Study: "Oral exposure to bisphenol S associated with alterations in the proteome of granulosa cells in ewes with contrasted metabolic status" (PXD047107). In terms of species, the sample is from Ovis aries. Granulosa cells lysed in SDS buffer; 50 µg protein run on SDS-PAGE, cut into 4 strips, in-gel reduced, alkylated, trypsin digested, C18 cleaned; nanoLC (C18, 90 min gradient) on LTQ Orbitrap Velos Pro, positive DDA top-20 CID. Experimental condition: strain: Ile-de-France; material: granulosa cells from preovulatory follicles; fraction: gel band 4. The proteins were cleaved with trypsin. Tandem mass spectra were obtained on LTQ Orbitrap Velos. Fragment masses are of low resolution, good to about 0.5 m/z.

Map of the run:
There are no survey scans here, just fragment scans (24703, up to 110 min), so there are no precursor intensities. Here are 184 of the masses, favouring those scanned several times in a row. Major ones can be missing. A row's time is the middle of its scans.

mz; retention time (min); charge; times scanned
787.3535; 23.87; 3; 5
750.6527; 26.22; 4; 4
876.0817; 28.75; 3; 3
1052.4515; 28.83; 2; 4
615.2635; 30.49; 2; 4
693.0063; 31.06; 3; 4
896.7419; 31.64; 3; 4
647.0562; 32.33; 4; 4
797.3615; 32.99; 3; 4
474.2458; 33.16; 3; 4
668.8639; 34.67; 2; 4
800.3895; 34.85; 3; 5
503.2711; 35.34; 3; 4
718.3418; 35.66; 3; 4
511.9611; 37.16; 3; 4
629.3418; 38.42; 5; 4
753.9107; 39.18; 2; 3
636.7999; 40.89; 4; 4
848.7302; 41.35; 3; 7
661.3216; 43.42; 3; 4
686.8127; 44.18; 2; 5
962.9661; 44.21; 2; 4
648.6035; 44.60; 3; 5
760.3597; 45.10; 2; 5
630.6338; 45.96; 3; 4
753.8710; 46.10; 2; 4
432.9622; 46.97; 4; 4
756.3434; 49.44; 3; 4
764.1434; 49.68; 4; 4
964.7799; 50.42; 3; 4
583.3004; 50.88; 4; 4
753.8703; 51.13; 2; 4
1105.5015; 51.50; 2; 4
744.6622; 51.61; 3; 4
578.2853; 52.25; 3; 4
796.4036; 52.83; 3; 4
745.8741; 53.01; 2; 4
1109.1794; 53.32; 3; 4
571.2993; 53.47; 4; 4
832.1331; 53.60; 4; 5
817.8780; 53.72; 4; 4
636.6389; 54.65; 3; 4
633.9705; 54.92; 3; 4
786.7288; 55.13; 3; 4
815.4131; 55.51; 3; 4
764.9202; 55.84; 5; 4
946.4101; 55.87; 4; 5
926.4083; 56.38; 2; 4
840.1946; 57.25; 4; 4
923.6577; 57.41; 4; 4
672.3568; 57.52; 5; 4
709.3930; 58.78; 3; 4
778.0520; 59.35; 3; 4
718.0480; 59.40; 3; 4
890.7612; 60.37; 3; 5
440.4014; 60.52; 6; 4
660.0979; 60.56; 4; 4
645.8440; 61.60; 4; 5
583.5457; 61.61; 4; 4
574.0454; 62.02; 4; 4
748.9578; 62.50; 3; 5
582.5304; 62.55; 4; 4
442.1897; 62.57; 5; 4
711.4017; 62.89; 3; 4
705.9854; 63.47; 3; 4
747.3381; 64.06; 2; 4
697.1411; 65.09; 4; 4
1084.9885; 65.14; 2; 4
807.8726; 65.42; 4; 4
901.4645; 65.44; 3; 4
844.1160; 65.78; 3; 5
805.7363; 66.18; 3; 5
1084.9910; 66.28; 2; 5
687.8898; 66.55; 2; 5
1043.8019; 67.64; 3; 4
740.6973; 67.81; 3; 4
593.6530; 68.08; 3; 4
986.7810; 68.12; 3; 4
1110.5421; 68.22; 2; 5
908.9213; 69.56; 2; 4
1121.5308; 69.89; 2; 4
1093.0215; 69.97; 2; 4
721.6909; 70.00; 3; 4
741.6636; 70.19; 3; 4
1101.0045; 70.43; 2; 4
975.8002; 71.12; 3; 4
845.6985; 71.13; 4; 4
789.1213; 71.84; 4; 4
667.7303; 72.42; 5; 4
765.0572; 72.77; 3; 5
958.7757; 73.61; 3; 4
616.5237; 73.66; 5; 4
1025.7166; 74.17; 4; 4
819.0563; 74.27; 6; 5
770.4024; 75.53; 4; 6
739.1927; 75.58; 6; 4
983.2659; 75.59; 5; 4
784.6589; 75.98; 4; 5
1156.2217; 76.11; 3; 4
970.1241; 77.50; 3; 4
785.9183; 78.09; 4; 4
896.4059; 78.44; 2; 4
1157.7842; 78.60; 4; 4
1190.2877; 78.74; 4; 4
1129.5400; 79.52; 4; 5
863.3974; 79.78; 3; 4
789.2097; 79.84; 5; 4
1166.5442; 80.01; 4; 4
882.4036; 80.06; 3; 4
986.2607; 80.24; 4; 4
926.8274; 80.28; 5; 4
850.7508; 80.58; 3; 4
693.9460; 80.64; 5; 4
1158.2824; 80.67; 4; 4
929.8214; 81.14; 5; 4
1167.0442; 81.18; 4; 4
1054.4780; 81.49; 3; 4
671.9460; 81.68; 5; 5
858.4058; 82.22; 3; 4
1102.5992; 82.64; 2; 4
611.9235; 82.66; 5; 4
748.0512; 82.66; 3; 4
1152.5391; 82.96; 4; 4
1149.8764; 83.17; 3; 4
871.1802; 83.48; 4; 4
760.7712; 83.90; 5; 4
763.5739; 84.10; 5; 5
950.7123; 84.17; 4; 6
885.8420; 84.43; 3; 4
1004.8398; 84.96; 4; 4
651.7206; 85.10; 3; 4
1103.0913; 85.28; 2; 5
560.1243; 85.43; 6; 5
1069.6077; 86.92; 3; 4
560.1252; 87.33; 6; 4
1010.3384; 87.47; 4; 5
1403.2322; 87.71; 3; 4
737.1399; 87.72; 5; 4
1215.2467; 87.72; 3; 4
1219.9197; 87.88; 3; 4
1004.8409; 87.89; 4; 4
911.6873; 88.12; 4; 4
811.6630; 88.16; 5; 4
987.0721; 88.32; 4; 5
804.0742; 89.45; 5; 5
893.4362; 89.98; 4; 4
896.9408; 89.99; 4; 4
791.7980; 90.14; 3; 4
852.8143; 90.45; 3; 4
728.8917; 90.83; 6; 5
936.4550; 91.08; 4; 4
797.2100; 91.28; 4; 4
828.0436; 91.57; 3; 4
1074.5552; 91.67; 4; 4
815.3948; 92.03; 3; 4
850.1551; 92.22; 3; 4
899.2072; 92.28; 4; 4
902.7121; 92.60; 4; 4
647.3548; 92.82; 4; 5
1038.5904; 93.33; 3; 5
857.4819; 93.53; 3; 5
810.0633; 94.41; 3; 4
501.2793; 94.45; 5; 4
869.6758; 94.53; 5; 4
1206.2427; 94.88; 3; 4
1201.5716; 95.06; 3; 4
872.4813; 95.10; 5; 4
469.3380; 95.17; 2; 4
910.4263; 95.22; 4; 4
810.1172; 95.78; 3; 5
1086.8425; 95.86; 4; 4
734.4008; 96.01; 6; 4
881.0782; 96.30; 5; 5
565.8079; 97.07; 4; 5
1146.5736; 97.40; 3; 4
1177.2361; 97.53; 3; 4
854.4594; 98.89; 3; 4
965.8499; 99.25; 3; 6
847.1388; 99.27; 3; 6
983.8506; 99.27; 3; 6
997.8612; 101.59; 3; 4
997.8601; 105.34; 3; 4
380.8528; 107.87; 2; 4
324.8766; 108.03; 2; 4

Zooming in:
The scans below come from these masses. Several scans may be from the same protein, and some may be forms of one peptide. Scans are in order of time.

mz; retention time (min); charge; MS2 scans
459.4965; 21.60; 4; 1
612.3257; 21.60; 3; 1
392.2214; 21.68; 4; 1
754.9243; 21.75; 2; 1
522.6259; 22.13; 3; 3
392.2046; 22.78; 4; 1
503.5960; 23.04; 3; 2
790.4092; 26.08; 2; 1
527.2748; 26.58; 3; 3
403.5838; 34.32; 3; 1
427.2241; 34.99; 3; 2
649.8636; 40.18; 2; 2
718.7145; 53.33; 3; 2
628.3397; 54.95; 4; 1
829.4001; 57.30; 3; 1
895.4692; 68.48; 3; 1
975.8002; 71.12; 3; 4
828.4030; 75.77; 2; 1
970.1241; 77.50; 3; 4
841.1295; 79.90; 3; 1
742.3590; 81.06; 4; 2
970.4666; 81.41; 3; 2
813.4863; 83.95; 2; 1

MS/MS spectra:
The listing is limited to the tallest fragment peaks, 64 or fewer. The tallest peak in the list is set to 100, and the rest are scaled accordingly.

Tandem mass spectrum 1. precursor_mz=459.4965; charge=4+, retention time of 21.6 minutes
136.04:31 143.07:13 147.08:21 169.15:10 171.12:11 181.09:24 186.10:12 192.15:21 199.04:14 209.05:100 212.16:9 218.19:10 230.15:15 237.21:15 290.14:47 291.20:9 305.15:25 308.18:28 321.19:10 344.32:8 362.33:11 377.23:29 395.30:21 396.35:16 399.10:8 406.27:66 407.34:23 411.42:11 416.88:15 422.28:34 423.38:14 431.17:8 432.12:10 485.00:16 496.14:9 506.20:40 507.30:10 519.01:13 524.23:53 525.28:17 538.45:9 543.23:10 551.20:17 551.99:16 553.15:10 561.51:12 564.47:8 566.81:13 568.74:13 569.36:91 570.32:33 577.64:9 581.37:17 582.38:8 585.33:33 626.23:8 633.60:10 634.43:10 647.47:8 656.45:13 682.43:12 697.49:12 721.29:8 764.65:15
Top candidate: HAVSEGTK(cam)AVTKYTSAK
Posterior probability: 0.85
Source protein: a variant or close relative of Histone H2B (JEQ12_010697, A0A6P3EP13)
Assignments: 147.08 (y1+ +K), 218.19 (y2+ +A), 305.15 (y3+ +S), 406.27 (y4+ +T), 569.36 (y5+ +Y), 697.49 (y6+ +K), 485.00 (y9++ +AVT), 577.64 (y10++ +K(cam)), 656.45 (y12++ +GT), 721.29 (y13++ +E), 764.65 (y14++ +S), 209.05 (b2+ +HA), 308.18 (b3+ +V), 395.30 (b4+ +S), 524.23 (b5+ +E), 581.37 (b6+ +G), 377.23 (b4-H2O+), 506.20 (b5-H2O+), 181.09 (a2+), 290.14 (b3-H2O+ or b8+++), 136.04 (imm. Y), 407.34 (y4+ 13C), 507.30 (b5-H2O+ 13C), 525.28 (b5+ 13C), 570.32 (y5+ 13C), 582.38 (b6+ 13C)

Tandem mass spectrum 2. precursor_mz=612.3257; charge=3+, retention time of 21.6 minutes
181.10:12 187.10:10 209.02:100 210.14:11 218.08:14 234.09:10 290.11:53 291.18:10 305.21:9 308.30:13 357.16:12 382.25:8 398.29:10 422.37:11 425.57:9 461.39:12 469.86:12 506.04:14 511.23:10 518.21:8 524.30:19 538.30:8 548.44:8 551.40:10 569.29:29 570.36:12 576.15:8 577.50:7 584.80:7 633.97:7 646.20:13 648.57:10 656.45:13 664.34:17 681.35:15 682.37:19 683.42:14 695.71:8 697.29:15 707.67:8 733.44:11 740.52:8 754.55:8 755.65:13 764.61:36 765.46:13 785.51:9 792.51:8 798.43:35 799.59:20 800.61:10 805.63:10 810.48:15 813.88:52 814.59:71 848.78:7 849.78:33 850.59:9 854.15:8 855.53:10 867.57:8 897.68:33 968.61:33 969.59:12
Top candidate: none found

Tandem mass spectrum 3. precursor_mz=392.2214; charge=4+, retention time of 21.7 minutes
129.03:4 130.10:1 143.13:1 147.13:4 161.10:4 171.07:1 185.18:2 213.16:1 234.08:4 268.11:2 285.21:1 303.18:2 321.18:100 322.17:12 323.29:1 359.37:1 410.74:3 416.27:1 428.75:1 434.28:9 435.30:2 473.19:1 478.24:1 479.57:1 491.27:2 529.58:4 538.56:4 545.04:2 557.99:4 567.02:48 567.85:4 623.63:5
Top candidate: VLKQVH(cam)PDTGISSK
Posterior probability: 0.30
Competing matches: VLK(cam)QVHPDTGISSK (prob. 0.20); VLKQVHPD(cam)TGISSK (prob. 0.10); (cam)-VLKQVHPDTGISSK (prob. 0.10)
Source protein: Histone H2B (JEQ12_010697, A0A6P3EP13), if the peptide is right
Assignments under the best match: 147.13 (y1+ +K), 234.08 (y2+ +S), 321.18 (y3+ +S), 161.10 (y3++), 434.28 (y4+ +I), 538.56 (b9++), 567.02 (b10++ +G), 623.63 (b11++ +I), 129.03 (y1-H2O+), 303.18 (y3-H2O+), 557.99 (b10-H2O++), 435.30 (y4+ 13C)

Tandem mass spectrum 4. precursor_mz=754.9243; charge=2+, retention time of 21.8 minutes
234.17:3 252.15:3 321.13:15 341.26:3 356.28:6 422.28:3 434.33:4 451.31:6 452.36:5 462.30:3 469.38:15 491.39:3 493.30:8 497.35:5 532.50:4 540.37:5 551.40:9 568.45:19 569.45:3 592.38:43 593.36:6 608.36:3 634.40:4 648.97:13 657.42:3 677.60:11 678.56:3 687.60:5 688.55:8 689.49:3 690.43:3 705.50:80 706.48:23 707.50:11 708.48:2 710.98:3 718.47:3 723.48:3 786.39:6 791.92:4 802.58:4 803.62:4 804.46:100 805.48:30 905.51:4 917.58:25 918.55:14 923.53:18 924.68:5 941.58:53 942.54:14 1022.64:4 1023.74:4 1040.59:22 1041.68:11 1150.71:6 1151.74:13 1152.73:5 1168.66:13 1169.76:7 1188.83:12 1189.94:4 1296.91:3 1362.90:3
Top candidate: VLKQVHPDTGISSK
Posterior probability: 0.99
Source protein: Histone H2B (JEQ12_010697, A0A6P3EP13)
Assignments: 234.17 (y2+ +SK), 321.13 (y3+ +S), 434.33 (y4+ +I), 491.39 (y5+ +G), 592.38 (y6+ +T), 804.46 (y8+ +PD), 941.58 (y9+ +H), 1040.59 (y10+ +V), 1168.66 (y11+ +Q), 648.97 (y12++ +K), 341.26 (b3+ +VLK), 469.38 (b4+ +Q), 568.45 (b5+ +V), 705.50 (b6+ +H), 802.58 (b7+ +P), 917.58 (b8+ +D), 1188.83 (b11+ +TGI), 1362.90 (b13+ +SS), 786.39 (y8-H2O+), 923.53 (y9-H2O+), 1022.64 (y10-H2O+), 1150.71 (y11-H2O+), 451.31 (b4-H2O+), 551.40 (b5-NH3+), 687.60 (b6-H2O+), 688.55 (b6-NH3+), 540.37 (a5+), 677.60 (a6+), 569.45 (b5+ 13C), 593.36 (y6+ 13C), 706.48 (b6+ 13C), 805.48 (y8+ 13C), 918.55 (b8+ 13C), 924.68 (y9-H2O+ 13C), 942.54 (y9+ 13C), 1041.68 (y10+ 13C), 1169.76 (y11+ 13C), 1189.94 (b11+ 13C)

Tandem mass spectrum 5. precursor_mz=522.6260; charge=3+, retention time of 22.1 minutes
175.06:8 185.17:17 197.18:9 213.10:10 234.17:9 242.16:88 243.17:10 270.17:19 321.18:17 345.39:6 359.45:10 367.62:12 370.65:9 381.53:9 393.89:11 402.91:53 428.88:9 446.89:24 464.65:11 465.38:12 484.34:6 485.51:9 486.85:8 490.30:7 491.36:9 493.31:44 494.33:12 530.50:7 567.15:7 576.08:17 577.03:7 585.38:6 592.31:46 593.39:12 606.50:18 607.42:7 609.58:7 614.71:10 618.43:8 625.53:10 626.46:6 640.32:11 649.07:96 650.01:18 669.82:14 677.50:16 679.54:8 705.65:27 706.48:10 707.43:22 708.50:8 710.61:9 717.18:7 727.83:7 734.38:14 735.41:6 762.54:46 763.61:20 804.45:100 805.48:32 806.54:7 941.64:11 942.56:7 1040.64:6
Relative to scan 4, this peptide measures about 57.02 Da heavier. The peaks in common include scan 4's y2+, y3+, y5+, y6+, y8+, y9+, y10+ and y12++. Moved by the same mass: scan 4's b5+ to 625.53, b6+ to 762.54.
Top candidate: (cam)-VLKQVHPDTGISSK
Posterior probability: 0.50
Competing matches: VLK(cam)QVHPDTGISSK (prob. 0.15)
Source protein: Histone H2B (JEQ12_010697, A0A6P3EP13), if the peptide is right
Assignments under the best match: 234.17 (y2+ +SK), 321.18 (y3+ +S), 491.36 (y5+ +GI), 592.31 (y6+ +T), 707.43 (y7+ +D), 804.45 (y8+ +P), 402.91 (y8++), 941.64 (y9+ +H), 1040.64 (y10+ +V), 649.07 (y12++ +KQ), 705.65 (y13++ +L), 270.17 (b2+ +(cam)-VL), 625.53 (b5+ +KQV), 762.54 (b6+ +H), 359.45 (b9+++ +PDT), 710.61 (b13++), 345.39 (y7-H2O++), 393.89 (y8-H2O++), 242.16 (a2+), 593.39 (y6+ 13C), 708.50 (y7+ 13C), 763.61 (b6+ 13C), 805.48 (y8+ 13C), 942.56 (y9+ 13C)

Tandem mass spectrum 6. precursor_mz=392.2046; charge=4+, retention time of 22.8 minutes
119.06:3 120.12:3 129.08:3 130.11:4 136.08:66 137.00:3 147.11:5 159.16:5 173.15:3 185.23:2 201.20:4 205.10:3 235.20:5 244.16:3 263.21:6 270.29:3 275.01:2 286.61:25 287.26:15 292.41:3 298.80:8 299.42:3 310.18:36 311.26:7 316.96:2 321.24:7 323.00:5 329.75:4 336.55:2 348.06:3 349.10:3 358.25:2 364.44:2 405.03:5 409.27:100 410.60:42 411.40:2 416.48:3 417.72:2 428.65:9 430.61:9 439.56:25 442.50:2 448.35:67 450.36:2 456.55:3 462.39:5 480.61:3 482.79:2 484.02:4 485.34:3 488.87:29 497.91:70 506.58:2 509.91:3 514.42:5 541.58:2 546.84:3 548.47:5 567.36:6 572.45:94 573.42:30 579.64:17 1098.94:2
Top candidate: SRK(cam)ESYSVYVYK
Posterior probability: 0.55
Competing matches: (cam)-SRKESYSVYVYK (prob. 0.10); SRKE(cam)SYSVYVYK (prob. 0.10)
Source protein: Histone H2B (JEQ12_010697, A0A6P3EP13), if the peptide is right
Assignments under the best match: 147.11 (y1+ +K), 310.18 (y2+ +Y), 409.27 (y3+ +V), 572.45 (y4+ +Y), 286.61 (y4++), 244.16 (b2+ +SR), 448.35 (b7++), 497.91 (b8++ +V), 579.64 (b9++ +Y), 129.08 (y1-H2O+), 130.11 (y1-NH3+), 439.56 (b7-H2O++), 488.87 (b8-H2O++), 136.08 (imm. Y), 573.42 (y4+ 13C)

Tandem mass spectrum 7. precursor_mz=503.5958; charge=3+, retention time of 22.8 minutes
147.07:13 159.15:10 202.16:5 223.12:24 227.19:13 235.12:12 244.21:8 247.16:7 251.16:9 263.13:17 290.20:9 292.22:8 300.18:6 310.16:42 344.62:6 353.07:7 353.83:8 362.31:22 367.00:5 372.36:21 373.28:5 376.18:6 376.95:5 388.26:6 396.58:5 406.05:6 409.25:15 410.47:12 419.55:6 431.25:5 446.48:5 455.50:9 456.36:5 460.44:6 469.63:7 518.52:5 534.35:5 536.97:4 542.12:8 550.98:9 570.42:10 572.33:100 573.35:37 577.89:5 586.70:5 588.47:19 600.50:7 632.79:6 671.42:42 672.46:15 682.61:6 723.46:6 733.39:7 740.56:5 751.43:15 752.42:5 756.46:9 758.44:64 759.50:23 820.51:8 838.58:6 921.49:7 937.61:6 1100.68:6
Top candidate: SRKESYSVYVYK
Posterior probability: 0.99
Source protein: Histone H2B (JEQ12_010697, A0A6P3EP13)
Assignments: 147.07 (y1+ +K), 310.16 (y2+ +Y), 409.25 (y3+ +V), 572.33 (y4+ +Y), 671.42 (y5+ +V), 758.44 (y6+ +S), 921.49 (y7+ +Y), 244.21 (b2+ +SR), 372.36 (b3+ +K), 588.47 (b5+ +ES), 751.43 (b6+ +Y), 376.18 (b6++), 838.58 (b7+ +S), 937.61 (b8+ +V), 1100.68 (b9+ +Y), 550.98 (b9++), 600.50 (b10++ +V), 292.22 (y2-H2O+), 227.19 (b2-NH3+), 570.42 (b5-H2O+), 733.39 (b6-H2O+), 820.51 (b7-H2O+), 251.16 (b4++ or b6+++), 373.28 (b3+ 13C), 573.35 (y4+ 13C), 672.46 (y5+ 13C), 752.42 (b6+ 13C), 759.50 (y6+ 13C)

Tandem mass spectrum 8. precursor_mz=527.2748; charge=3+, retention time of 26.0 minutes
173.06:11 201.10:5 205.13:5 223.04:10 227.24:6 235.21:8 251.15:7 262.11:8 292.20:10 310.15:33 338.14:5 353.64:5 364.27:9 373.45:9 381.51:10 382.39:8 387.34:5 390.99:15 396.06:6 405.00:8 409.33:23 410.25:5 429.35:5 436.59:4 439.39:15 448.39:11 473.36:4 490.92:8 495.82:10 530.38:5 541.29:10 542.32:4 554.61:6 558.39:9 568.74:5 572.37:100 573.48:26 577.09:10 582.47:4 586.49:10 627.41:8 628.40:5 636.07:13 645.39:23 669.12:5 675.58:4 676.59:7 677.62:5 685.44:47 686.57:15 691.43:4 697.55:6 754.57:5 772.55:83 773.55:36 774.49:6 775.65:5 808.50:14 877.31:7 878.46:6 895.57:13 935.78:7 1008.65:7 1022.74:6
Top candidate: SRK(cam)ESYSIYVYK
Posterior probability: 0.50
Competing matches: (cam)-SRKESYSIYVYK (prob. 0.35)
Source protein: a variant or close relative of Histone H2B (JEQ12_010697, A0A6P3EP13)
Assignments under the best match: 310.15 (y2+ +YK), 409.33 (y3+ +V), 572.37 (y4+ +Y), 685.44 (y5+ +I), 772.55 (y6+ +S), 1022.74 (y8+ +SY), 669.12 (y10++ +K(cam)E), 429.35 (b3+ +SRK(cam)), 558.39 (b4+ +E), 645.39 (b5+ +S), 808.50 (b6+ +Y), 405.00 (b6++), 895.57 (b7+ +S), 448.39 (b7++), 1008.65 (b8+ +I), 586.49 (b9++ +Y), 636.07 (b10++ +V), 292.20 (y2-H2O+), 227.24 (b2-NH3+), 541.29 (b4-NH3+), 439.39 (b7-H2O++), 495.82 (b8-H2O++), 530.38 (a4+), 410.25 (y3+ 13C), 542.32 (b4-NH3+ 13C), 573.48 (y4+ 13C), 686.57 (y5+ 13C), 773.55 (y6+ 13C)

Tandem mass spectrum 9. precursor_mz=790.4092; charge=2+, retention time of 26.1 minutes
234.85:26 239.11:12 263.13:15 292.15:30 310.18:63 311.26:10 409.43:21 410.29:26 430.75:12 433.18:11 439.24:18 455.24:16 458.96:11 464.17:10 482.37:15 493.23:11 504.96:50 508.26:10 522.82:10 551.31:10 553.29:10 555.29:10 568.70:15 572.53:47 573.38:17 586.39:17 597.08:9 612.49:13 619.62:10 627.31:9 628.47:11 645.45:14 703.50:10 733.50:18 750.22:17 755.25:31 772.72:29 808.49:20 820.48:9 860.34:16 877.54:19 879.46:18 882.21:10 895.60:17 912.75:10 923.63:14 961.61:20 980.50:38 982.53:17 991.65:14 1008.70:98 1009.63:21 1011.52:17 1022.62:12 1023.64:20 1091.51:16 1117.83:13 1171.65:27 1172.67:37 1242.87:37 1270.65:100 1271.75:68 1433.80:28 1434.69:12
Top candidate: SRK(cam)ESYSIYVYK
Posterior probability: 0.55
Competing matches: SRKE(cam)SYSIYVYK (prob. 0.10)
Source protein: a variant or close relative of Histone H2B (JEQ12_010697, A0A6P3EP13), if the peptide is right
Assignments under the best match: 310.18 (y2+ +YK), 409.43 (y3+ +V), 572.53 (y4+ +Y), 772.72 (y6+ +SI), 1022.62 (y8+ +SY), 645.45 (b5+), 808.49 (b6+ +Y), 895.60 (b7+ +S), 1008.70 (b8+ +I), 504.96 (b8++), 1171.65 (b9+ +Y), 1270.65 (b10+ +V), 1433.80 (b11+ +Y), 292.15 (y2-H2O+), 555.29 (y4-NH3+), 627.31 (b5-H2O+), 628.47 (b5-NH3+), 877.54 (b7-H2O+), 991.65 (b8-NH3+), 573.38 (y4+ 13C), 1009.63 (b8+ 13C), 1271.75 (b10+ 13C), 1434.69 (b11+ 13C)

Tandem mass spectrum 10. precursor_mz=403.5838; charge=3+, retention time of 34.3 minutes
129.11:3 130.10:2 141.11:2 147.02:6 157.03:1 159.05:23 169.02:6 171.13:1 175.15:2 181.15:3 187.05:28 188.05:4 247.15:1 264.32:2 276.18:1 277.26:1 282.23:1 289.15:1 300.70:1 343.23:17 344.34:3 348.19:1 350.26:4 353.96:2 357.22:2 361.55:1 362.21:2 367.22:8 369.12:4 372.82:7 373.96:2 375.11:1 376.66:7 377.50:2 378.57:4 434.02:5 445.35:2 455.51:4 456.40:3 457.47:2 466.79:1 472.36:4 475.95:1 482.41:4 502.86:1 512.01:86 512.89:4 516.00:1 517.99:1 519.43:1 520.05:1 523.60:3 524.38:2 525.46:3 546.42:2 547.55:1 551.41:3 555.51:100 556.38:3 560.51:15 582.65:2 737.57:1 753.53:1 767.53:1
Top candidate: VSIRPALEPVK
Posterior probability: 0.99
Source protein: Complement C3 (JEQ12_016412, A0A836AC75)
Assignments: 147.02 (y1+ +K), 343.23 (y3+ +PV), 472.36 (y4+ +E), 455.51 (y8++), 512.01 (y9++ +I), 555.51 (y10++ +S), 187.05 (b2+ +VS), 434.02 (b8++), 482.41 (b9++ +P), 129.11 (y1-H2O+), 169.02 (b2-H2O+), 159.05 (a2+)

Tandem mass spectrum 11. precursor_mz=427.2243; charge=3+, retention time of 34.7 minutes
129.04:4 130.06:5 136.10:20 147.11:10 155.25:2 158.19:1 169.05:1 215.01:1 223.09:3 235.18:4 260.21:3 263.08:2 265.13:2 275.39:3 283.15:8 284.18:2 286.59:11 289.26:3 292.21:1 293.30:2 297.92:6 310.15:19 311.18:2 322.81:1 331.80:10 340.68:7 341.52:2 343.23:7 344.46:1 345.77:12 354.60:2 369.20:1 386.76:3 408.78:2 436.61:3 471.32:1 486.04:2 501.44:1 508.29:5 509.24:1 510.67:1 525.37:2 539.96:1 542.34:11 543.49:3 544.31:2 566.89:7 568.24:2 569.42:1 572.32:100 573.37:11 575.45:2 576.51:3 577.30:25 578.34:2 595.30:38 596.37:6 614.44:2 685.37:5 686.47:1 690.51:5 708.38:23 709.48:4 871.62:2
Top candidate: KESYSIYVYK
Posterior probability: 0.99
Source protein: a variant or close relative of Histone H2B (JEQ12_010697, A0A6P3EP13)
Assignments: 147.11 (y1+ +K), 310.15 (y2+ +Y), 572.32 (y4+ +YV), 286.59 (y4++), 685.37 (y5+ +I), 343.23 (y5++), 386.76 (y6++ +S), 576.51 (y9++ +ESY), 508.29 (b4+), 595.30 (b5+ +S), 708.38 (b6+ +I), 354.60 (b6++), 577.30 (b5-H2O+), 345.77 (b6-H2O++), 136.10 (imm. Y), 509.24 (b4+ 13C), 573.37 (y4+ 13C), 578.34 (b5-H2O+ 13C), 596.37 (b5+ 13C), 686.47 (y5+ 13C), 709.48 (b6+ 13C)

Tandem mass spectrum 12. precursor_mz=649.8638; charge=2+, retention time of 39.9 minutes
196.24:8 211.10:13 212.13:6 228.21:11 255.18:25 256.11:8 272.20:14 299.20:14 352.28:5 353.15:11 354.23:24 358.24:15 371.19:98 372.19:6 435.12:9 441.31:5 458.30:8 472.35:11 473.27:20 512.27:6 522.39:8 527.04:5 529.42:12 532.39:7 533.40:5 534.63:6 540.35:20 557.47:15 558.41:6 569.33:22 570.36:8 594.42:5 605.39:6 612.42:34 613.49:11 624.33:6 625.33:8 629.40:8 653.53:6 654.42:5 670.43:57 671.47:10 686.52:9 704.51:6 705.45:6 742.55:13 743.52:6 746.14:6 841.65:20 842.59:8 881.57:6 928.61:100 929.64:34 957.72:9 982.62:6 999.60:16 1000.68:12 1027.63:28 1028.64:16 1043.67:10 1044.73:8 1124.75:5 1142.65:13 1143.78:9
Top candidate: RVDSVIPPYPR
Posterior probability: 0.99
Source protein: Uncharacterized protein (JEQ12_003274, A0A6P7EIG0)
Assignments: 272.20 (y2+ +PR), 532.39 (y4+ +PY), 629.40 (y5+ +P), 742.55 (y6+ +I), 841.65 (y7+ +V), 928.61 (y8+ +S), 1043.67 (y9+ +D), 522.39 (y9++), 1142.65 (y10+ +V), 371.19 (b3+ +RVD), 458.30 (b4+ +S), 557.47 (b5+ +V), 670.43 (b6+ +I), 1027.63 (b9+ +PPY), 255.18 (y2-NH3+), 612.42 (y5-NH3+), 354.23 (b3-NH3+), 441.31 (b4-NH3+), 540.35 (b5-NH3+), 653.53 (b6-NH3+), 228.21 (a2+), 999.60 (a9+), 372.19 (b3+ 13C), 558.41 (b5+ 13C), 613.49 (y5-NH3+ 13C), 671.47 (b6+ 13C), 743.52 (y6+ 13C), 842.59 (y7+ 13C), 929.64 (y8+ 13C), 1028.64 (b9+ 13C), 1044.73 (y9+ 13C), 1143.78 (y10+ 13C)

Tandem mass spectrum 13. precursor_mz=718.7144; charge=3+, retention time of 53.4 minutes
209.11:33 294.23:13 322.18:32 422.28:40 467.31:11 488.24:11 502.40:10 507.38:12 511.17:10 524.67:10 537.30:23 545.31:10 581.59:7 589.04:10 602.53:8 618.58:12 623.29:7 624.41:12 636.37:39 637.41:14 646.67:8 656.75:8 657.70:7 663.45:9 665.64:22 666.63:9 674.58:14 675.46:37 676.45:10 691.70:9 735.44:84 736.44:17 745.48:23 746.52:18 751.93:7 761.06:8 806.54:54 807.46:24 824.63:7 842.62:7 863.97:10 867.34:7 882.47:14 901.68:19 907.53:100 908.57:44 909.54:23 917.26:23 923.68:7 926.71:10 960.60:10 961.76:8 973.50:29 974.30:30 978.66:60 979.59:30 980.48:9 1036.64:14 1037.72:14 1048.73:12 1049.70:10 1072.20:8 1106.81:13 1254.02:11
Top candidate: AHLGKPAPEFQATAVVDGAFK
Posterior probability: 0.99
Source protein: Peroxiredoxin-2 (JEQ12_016260, A0A6P7E1M0)
Assignments: 294.23 (y2+ +FK), 422.28 (y4+ +GA), 537.30 (y5+ +D), 636.37 (y6+ +V), 735.44 (y7+ +V), 806.54 (y8+ +A), 907.53 (y9+ +T), 978.66 (y10+ +A), 824.63 (y16++), 917.26 (y18++ +GK), 973.50 (y19++ +L), 209.11 (b2+ +AH), 322.18 (b3+ +L), 507.38 (b5+ +GK), 675.46 (b7+ +PA), 1048.73 (b10+ +PEF), 524.67 (b10++), 589.04 (b11++ +Q), 624.41 (b12++ +A), 867.34 (b17++), 960.60 (y10-H2O+), 637.41 (y6+ 13C), 676.45 (b7+ 13C), 736.44 (y7+ 13C), 807.46 (y8+ 13C), 908.57 (y9+ 13C), 979.59 (y10+ 13C)

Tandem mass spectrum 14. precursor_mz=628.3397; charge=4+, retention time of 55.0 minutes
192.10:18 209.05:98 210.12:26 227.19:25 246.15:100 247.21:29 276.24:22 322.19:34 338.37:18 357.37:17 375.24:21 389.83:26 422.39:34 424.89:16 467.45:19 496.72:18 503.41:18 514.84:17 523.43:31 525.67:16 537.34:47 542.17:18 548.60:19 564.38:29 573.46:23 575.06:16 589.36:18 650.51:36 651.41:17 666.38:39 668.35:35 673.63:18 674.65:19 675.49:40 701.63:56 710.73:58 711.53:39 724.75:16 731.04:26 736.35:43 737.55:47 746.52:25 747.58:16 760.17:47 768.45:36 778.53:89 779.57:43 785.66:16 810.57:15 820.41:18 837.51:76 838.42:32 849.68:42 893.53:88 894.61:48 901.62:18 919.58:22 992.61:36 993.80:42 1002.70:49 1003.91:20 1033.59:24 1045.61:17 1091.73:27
Compared with scan 13, the neutral mass is about 356.21 Da heavier. Shared peaks include that scan's b2+, b3+ and b7+. Shifted by that mass: that scan's y2+ to 650.51 (y5+ here), y4+ to 778.53 (y7+ here), y5+ to 893.53 (y8+ here), y6+ to 992.61 (y9+ here), y7+ to 1091.73 (y10+ here).
Top candidate: AHLGKPAPEFQATAVVDGAFKEVK
Posterior probability: 0.99
Source protein: Peroxiredoxin-2 (JEQ12_016260, A0A6P7E1M0)
Assignments: 246.15 (y2+ +VK), 375.24 (y3+ +E), 503.41 (y4+ +K), 650.51 (y5+ +F), 778.53 (y7+ +GA), 389.83 (y7++), 893.53 (y8+ +D), 992.61 (y9+ +V), 1091.73 (y10+ +V), 668.35 (y13++ +ATA), 537.34 (y15+++ +FQ), 1002.70 (y19++), 768.45 (y22+++ +LGK), 209.05 (b2+ +AH), 322.19 (b3+ +L), 675.49 (b7+), 338.37 (b7++), 901.62 (b9+ +PE), 710.73 (b14++), 760.17 (b15++ +V), 357.37 (y3-H2O+), 651.41 (y5+ 13C), 779.57 (y7+ 13C), 894.61 (y8+ 13C)

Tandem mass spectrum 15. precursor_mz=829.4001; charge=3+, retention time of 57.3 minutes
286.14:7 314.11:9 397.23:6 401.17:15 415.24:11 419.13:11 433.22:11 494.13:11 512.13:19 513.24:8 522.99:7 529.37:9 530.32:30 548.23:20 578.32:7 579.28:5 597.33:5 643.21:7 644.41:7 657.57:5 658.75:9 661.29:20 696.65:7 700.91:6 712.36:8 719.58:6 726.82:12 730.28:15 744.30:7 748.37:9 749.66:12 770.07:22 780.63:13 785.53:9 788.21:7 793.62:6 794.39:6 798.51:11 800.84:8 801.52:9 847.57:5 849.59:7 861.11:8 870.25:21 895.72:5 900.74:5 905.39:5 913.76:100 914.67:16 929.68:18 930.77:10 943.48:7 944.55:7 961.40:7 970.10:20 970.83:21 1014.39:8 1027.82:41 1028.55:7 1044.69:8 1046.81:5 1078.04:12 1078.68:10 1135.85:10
Top candidate: (ac)-SSDTDISLSSYDEDQGSKLIRK
Posterior probability: 0.99
Source protein: HIG1 domain-containing protein (JEQ12_008235, A0A835ZUM6)
Assignments: 529.37 (y4+), 657.57 (y5+ +K), 801.52 (y7+ +GS), 929.68 (y8+ +Q), 1044.69 (y9+ +D), 522.99 (y9++), 726.82 (y12++ +YDE), 770.07 (y13++ +S), 870.25 (y15++ +LS), 913.76 (y16++ +S), 970.10 (y17++ +I), 1027.82 (y18++ +D), 1078.04 (y19++ +T), 1135.85 (y20++ +D), 433.22 (b4+), 548.23 (b5+ +D), 661.29 (b6+ +I), 748.37 (b7+ +S), 286.14 (y2-NH3+), 314.11 (b3-H2O+), 415.24 (b4-H2O+), 530.32 (b5-H2O+), 643.21 (b6-H2O+), 730.28 (b7-H2O+), 930.77 (y8+ 13C)

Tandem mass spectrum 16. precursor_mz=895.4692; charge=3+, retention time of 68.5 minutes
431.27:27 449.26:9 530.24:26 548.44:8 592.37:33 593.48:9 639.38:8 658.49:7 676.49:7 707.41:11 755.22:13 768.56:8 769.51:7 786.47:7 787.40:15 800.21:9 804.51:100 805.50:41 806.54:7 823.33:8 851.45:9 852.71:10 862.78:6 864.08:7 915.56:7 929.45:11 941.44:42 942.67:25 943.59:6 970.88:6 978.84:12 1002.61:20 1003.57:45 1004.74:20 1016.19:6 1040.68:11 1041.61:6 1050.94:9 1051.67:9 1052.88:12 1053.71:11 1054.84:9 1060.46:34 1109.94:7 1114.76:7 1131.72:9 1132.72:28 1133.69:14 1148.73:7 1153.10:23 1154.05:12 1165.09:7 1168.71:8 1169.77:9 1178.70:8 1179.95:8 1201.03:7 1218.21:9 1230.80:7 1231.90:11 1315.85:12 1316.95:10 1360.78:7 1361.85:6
Top candidate: ESYSVYVYK(cam)VLKQVHPDTGISSK
Posterior probability: 0.45
Competing matches: ESYSVYVYKVLK(cam)QVHPDTGISSK (prob. 0.25)
Source protein: Histone H2B (JEQ12_010697, A0A6P3EP13), if the peptide is right
Assignments under the best match: 592.37 (y6+), 707.41 (y7+ +D), 804.51 (y8+ +P), 941.44 (y9+ +H), 1040.68 (y10+ +V), 1168.71 (y11+ +Q), 755.22 (y14++ +VLK), 929.45 (y16++ +YK(cam)), 978.84 (y17++ +V), 1060.46 (y18++ +Y), 1109.94 (y19++ +V), 1153.10 (y20++ +S), 852.71 (y22+++ +SY), 823.33 (b13++), 786.47 (y8-H2O+), 787.40 (y8-NH3+), 449.26 (b4-H2O+), 593.48 (y6+ 13C), 805.50 (y8+ 13C), 1041.61 (y10+ 13C)

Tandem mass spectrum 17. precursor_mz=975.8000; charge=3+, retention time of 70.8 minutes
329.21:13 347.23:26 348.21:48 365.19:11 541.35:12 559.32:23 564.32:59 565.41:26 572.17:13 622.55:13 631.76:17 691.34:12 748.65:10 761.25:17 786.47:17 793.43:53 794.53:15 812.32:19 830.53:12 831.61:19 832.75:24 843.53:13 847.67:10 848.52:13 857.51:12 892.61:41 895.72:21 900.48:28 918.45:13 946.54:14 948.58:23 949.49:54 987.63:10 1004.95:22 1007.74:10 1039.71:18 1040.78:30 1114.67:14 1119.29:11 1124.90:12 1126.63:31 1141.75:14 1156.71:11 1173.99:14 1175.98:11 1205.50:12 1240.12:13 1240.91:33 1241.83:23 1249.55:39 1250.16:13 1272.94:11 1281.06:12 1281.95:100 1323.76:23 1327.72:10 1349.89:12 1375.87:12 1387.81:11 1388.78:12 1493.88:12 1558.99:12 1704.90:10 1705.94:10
Top candidate: QVHPDTGISSKAM(ox)GIM(ox)NSFVNDIFER
Posterior probability: 0.99
Source protein: Histone H2B (JEQ12_010697, A0A6P3EP13)
Assignments: 564.32 (y4+), 793.43 (y6+ +ND), 892.61 (y7+ +V), 1126.63 (y9+ +SF), 1240.91 (y10+ +N), 1387.81 (y11+ +M(ox)), 1704.90 (y14+ +M(ox)GI), 1124.90 (y20++), 1281.06 (y23++ +PDT), 1349.89 (y24++ +H), 365.19 (b3+ +QVH), 848.52 (b8+), 843.53 (b16++), 347.23 (b3-H2O+), 348.21 (b3-NH3+), 559.32 (b5-H2O+), 830.53 (b8-H2O+), 900.48 (b17++ or y24+++), 1039.71 (y8+ or y18++), 565.41 (y4+ 13C), 794.53 (y6+ 13C), 1241.83 (y10+ 13C), 1388.78 (y11+ 13C), 1705.94 (y14+ 13C)

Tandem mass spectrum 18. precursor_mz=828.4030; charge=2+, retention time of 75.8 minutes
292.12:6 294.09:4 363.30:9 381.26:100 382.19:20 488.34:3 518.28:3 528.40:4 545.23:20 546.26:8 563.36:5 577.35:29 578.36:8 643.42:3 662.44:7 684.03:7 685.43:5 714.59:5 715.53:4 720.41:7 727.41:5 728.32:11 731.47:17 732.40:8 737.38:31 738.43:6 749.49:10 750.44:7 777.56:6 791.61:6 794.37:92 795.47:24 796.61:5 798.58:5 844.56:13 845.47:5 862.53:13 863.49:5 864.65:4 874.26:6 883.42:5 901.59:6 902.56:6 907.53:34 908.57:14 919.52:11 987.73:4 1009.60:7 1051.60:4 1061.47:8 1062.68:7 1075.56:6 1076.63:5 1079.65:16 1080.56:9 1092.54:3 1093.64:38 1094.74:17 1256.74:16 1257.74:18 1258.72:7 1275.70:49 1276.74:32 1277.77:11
Top candidate: SIAQYWLGC(cam)PVPGHA
Posterior probability: 0.99
Source protein: Uncharacterized protein (JEQ12_003274, A0A6P7EIG0)
Assignments: 381.26 (y4+), 577.35 (y6+ +PV), 737.38 (y7+ +C(cam)), 794.37 (y8+ +G), 907.53 (y9+ +L), 1093.64 (y10+ +W), 1256.74 (y11+ +Y), 728.32 (y13++ +AQ), 563.36 (b5+), 749.49 (b6+ +W), 862.53 (b7+ +L), 919.52 (b8+ +G), 1079.65 (b9+ +C(cam)), 1275.70 (b11+ +PV), 363.30 (y4-H2O+), 1075.56 (y10-H2O+), 545.23 (b5-H2O+), 731.47 (b6-H2O+), 844.56 (b7-H2O+), 901.59 (b8-H2O+), 1061.47 (b9-H2O+), 1257.74 (b11-H2O+), 1051.60 (a9+), 578.36 (y6+ 13C), 738.43 (y7+ 13C), 795.47 (y8+ 13C), 863.49 (b7+ 13C), 908.57 (y9+ 13C), 1080.56 (b9+ 13C), 1094.74 (y10+ 13C), 1276.74 (b11+ 13C)

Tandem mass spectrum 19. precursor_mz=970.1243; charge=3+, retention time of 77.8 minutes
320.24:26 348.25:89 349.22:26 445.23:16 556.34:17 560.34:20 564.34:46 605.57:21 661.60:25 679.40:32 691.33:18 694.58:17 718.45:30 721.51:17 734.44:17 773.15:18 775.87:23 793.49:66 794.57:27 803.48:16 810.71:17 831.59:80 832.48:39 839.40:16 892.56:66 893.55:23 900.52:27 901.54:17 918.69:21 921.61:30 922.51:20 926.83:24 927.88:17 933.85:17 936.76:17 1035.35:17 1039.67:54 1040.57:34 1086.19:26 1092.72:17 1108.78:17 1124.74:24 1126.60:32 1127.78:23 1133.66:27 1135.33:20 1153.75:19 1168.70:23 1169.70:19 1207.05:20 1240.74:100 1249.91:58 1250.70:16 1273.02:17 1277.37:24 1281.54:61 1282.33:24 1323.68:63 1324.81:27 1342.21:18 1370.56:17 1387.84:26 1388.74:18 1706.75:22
Against scan 17, this peptide measures about 17.03 Da lighter. Recurring here: that scan's y4+, y6+, y7+, y9+, y10+, y11+, y20++ and y23++. Moved by the same mass: scan 17's b3+ to 348.25, b8+ to 831.59.
Top candidate: (pyro)-QVHPDTGISSKAM(ox)GIM(ox)NSFVNDIFER
Posterior probability: 0.99
Source protein: Histone H2B (JEQ12_010697, A0A6P3EP13)
Assignments: 564.34 (y4+), 679.40 (y5+ +D), 793.49 (y6+ +N), 892.56 (y7+ +V), 1126.60 (y9+ +SF), 1240.74 (y10+ +N), 1387.84 (y11+ +M(ox)), 694.58 (y11++), 1124.74 (y20++), 1281.54 (y23++ +PDT), 348.25 (b3+ +(pyro)-QVH), 445.23 (b4+ +P), 560.34 (b5+ +D), 718.45 (b7+ +TG), 831.59 (b8+ +I), 1133.66 (b11+ +SSK), 320.24 (a3+), 803.48 (a8+), 900.52 (b9-H2O+ or y24+++), 1039.67 (y8+ or y18++), 794.57 (y6+ 13C), 832.48 (b8+ 13C), 893.55 (y7+ 13C), 1127.78 (y9+ 13C), 1388.74 (y11+ 13C)

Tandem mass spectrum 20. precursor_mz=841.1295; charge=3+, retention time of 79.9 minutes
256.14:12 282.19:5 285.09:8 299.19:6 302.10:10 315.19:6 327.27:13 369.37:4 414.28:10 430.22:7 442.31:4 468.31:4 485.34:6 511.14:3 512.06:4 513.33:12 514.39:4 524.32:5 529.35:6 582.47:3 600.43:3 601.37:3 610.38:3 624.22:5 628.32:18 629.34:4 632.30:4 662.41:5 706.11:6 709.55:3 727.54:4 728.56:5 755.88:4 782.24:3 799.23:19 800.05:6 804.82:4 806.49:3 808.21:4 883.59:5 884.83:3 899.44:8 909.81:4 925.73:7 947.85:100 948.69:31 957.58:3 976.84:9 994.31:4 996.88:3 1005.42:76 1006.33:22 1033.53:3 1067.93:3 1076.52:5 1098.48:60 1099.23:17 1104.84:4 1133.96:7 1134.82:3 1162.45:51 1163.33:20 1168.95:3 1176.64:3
Top candidate: VVGAWDPTVSVEEIRPQVTALVR
Posterior probability: 0.99
Source protein: Glutathione peroxidase (JEQ12_000335, A0A6P7E783)
Assignments: 883.59 (y8+), 442.31 (y8++), 706.11 (y12++), 799.23 (y14++ +SV), 947.85 (y17++ +PTV), 1005.42 (y18++ +D), 1098.48 (y19++ +W), 1162.45 (y21++ +GA), 256.14 (b3+ +VVG), 327.27 (b4+ +A), 513.33 (b5+ +W), 628.32 (b6+ +D), 610.38 (b6-H2O+), 485.34 (a5+), 514.39 (b5+ 13C), 629.34 (b6+ 13C)

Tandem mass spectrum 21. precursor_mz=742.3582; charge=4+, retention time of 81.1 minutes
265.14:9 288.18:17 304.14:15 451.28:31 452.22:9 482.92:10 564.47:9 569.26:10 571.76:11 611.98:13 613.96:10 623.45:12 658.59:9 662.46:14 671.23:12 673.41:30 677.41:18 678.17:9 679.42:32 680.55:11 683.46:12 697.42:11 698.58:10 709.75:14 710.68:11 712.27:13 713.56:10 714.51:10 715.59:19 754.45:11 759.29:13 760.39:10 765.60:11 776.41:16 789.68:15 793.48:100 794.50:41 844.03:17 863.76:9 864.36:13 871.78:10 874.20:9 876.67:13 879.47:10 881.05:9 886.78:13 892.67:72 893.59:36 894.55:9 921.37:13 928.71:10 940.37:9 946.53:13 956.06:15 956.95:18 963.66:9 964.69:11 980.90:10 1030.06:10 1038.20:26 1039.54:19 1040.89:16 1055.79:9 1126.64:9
Top candidate: (cam)-QVHPDTGISSKAM(ox)GIMNSFVNDIFER
Posterior probability: 0.10
Competing matches: QVHPDTGISSK(cam)AM(ox)GIMNSFVNDIFER (prob. 0.10); (cam)-QVHPDTGISSKAMGIM(ox)NSFVNDIFER (prob. 0.05)
Source protein: Histone H2B (JEQ12_010697, A0A6P3EP13), if the peptide is right
Assignments under the best match: 304.14 (y2+ +ER), 451.28 (y3+ +F), 679.42 (y5+ +DI), 793.48 (y6+ +N), 892.67 (y7+ +V), 1039.54 (y8+ +F), 1126.64 (y9+ +S), 713.56 (b13++), 964.69 (b18++), 1038.20 (b19++ +F), 776.41 (y6-NH3+), 452.22 (y3+ 13C), 680.55 (y5+ 13C), 794.50 (y6+ 13C), 893.59 (y7+ 13C)

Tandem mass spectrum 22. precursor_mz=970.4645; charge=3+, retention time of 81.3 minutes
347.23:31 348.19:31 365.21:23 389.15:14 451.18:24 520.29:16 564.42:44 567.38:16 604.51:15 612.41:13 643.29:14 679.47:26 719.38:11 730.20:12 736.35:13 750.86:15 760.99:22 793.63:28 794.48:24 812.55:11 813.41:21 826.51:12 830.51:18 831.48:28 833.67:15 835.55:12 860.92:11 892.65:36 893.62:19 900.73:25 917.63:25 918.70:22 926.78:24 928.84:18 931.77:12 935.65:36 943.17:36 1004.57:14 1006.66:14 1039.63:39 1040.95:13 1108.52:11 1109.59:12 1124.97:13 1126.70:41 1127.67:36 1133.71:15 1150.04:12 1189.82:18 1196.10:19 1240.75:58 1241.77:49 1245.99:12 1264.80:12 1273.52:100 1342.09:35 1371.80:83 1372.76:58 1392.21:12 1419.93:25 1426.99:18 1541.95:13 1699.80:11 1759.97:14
Against scan 17, this peptide measures about 16.01 Da lighter. The peaks in common include scan 17's b3+, y4+, y6+, y9+ and y10+. Moved by the same mass, divided by the ion's charge: scan 17's b16++ to 835.55, y11+ to 1371.80, y23++ to 1273.52, y24++ to 1342.09.
Top candidate: QVHPDTGISSKAM(ox)GIMNSFVNDIFER
Posterior probability: 0.75
Competing matches: QVHPDTGISSKAMGIM(ox)NSFVNDIFER (prob. 0.20)
Source protein: Histone H2B (JEQ12_010697, A0A6P3EP13)
Assignments under the best match: 564.42 (y4+), 679.47 (y5+ +D), 793.63 (y6+ +N), 1039.63 (y8+ +FV), 1126.70 (y9+ +S), 1240.75 (y10+ +N), 1371.80 (y11+ +M), 1541.95 (y13+ +GI), 1759.97 (y15+ +AM(ox)), 1273.52 (y23++), 1342.09 (y24++ +H), 365.21 (b3+ +QVH), 935.65 (b9+), 835.55 (b16++), 1109.59 (y9-NH3+), 347.23 (b3-H2O+), 830.51 (b8-H2O+), 831.48 (b8-NH3+), 917.63 (b9-H2O+), 1004.57 (b10-H2O+), 1133.71 (b11-NH3+), 760.99 (b15-H2O++), 826.51 (b16-H2O++), 892.65 (y7+ or b17++), 1127.67 (y9+ 13C), 1241.77 (y10+ 13C), 1372.76 (y11+ 13C)

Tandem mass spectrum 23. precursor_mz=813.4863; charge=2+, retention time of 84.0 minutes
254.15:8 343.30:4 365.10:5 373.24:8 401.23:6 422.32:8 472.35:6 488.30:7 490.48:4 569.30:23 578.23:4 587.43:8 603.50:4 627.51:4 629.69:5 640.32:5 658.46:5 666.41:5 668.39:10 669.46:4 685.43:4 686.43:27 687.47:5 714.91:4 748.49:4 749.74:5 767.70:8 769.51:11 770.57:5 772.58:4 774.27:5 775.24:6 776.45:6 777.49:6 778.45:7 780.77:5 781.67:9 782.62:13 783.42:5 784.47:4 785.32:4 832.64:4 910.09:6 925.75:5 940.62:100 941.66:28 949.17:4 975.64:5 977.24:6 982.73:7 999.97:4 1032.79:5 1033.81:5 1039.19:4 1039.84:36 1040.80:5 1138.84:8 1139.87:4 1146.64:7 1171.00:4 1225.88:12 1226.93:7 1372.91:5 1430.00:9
Top candidate: no reliable match

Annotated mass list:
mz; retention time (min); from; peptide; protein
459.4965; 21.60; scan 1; HAVSEGTK(cam)AVTKYTSAK; a variant or close relative of Histone H2B (A0A6P3EP13)
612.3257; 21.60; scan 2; unlabelled; -
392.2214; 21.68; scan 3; VLKQVH(cam)PDTGISSK (only a guess); Histone H2B (A0A6P3EP13), if the peptide is right
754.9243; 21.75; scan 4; VLKQVHPDTGISSK; Histone H2B (A0A6P3EP13)
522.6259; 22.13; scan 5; (cam)-VLKQVHPDTGISSK (uncertain); Histone H2B (A0A6P3EP13), if the peptide is right
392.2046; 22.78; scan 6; SRK(cam)ESYSVYVYK (uncertain); Histone H2B (A0A6P3EP13), if the peptide is right
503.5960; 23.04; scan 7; SRKESYSVYVYK; Histone H2B (A0A6P3EP13)
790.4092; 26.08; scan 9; SRK(cam)ESYSIYVYK (uncertain); a variant or close relative of Histone H2B (A0A6P3EP13), if the peptide is right
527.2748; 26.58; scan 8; SRK(cam)ESYSIYVYK (site uncertain); a variant or close relative of Histone H2B (A0A6P3EP13)
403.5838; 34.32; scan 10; VSIRPALEPVK; Complement C3 (A0A836AC75)
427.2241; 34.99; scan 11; KESYSIYVYK; a variant or close relative of Histone H2B (A0A6P3EP13)
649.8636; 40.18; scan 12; RVDSVIPPYPR; Uncharacterized protein (A0A6P7EIG0)
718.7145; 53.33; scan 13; AHLGKPAPEFQATAVVDGAFK; Peroxiredoxin-2 (A0A6P7E1M0)
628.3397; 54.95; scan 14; AHLGKPAPEFQATAVVDGAFKEVK; Peroxiredoxin-2 (A0A6P7E1M0)
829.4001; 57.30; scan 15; (ac)-SSDTDISLSSYDEDQGSKLIRK; HIG1 domain-containing protein (A0A835ZUM6)
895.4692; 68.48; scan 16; ESYSVYVYK(cam)VLKQVHPDTGISSK (only a guess); Histone H2B (A0A6P3EP13), if the peptide is right
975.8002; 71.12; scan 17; QVHPDTGISSKAM(ox)GIM(ox)NSFVNDIFER; Histone H2B (A0A6P3EP13)
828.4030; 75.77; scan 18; SIAQYWLGC(cam)PVPGHA; Uncharacterized protein (A0A6P7EIG0)
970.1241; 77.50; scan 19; (pyro)-QVHPDTGISSKAM(ox)GIM(ox)NSFVNDIFER; Histone H2B (A0A6P3EP13)
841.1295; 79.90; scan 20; VVGAWDPTVSVEEIRPQVTALVR; Glutathione peroxidase (A0A6P7E783)
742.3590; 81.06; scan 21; (cam)-QVHPDTGISSKAM(ox)GIMNSFVNDIFER (only a guess); Histone H2B (A0A6P3EP13), if the peptide is right
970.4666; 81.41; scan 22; QVHPDTGISSKAM(ox)GIMNSFVNDIFER (site uncertain); Histone H2B (A0A6P3EP13)
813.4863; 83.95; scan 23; unlabelled; -

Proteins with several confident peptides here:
- Scans 1, 4, 7, 8, 11, 17, 19 and 22: 6 peptides of Histone H2B (JEQ12_010697, A0A6P3EP13) or of its close relatives. Scans 3, 5, 6, 9, 16 and 21 may belong here too.
- Scans 12 and 18: 2 peptides of Uncharacterized protein (JEQ12_003274, A0A6P7EIG0). These scans cover residues 450-475 of its 475 residues.
- Scans 13 and 14: 2 peptides of Peroxiredoxin-2 (JEQ12_016260, A0A6P7E1M0). These scans cover residues 6-29 of its 198 residues.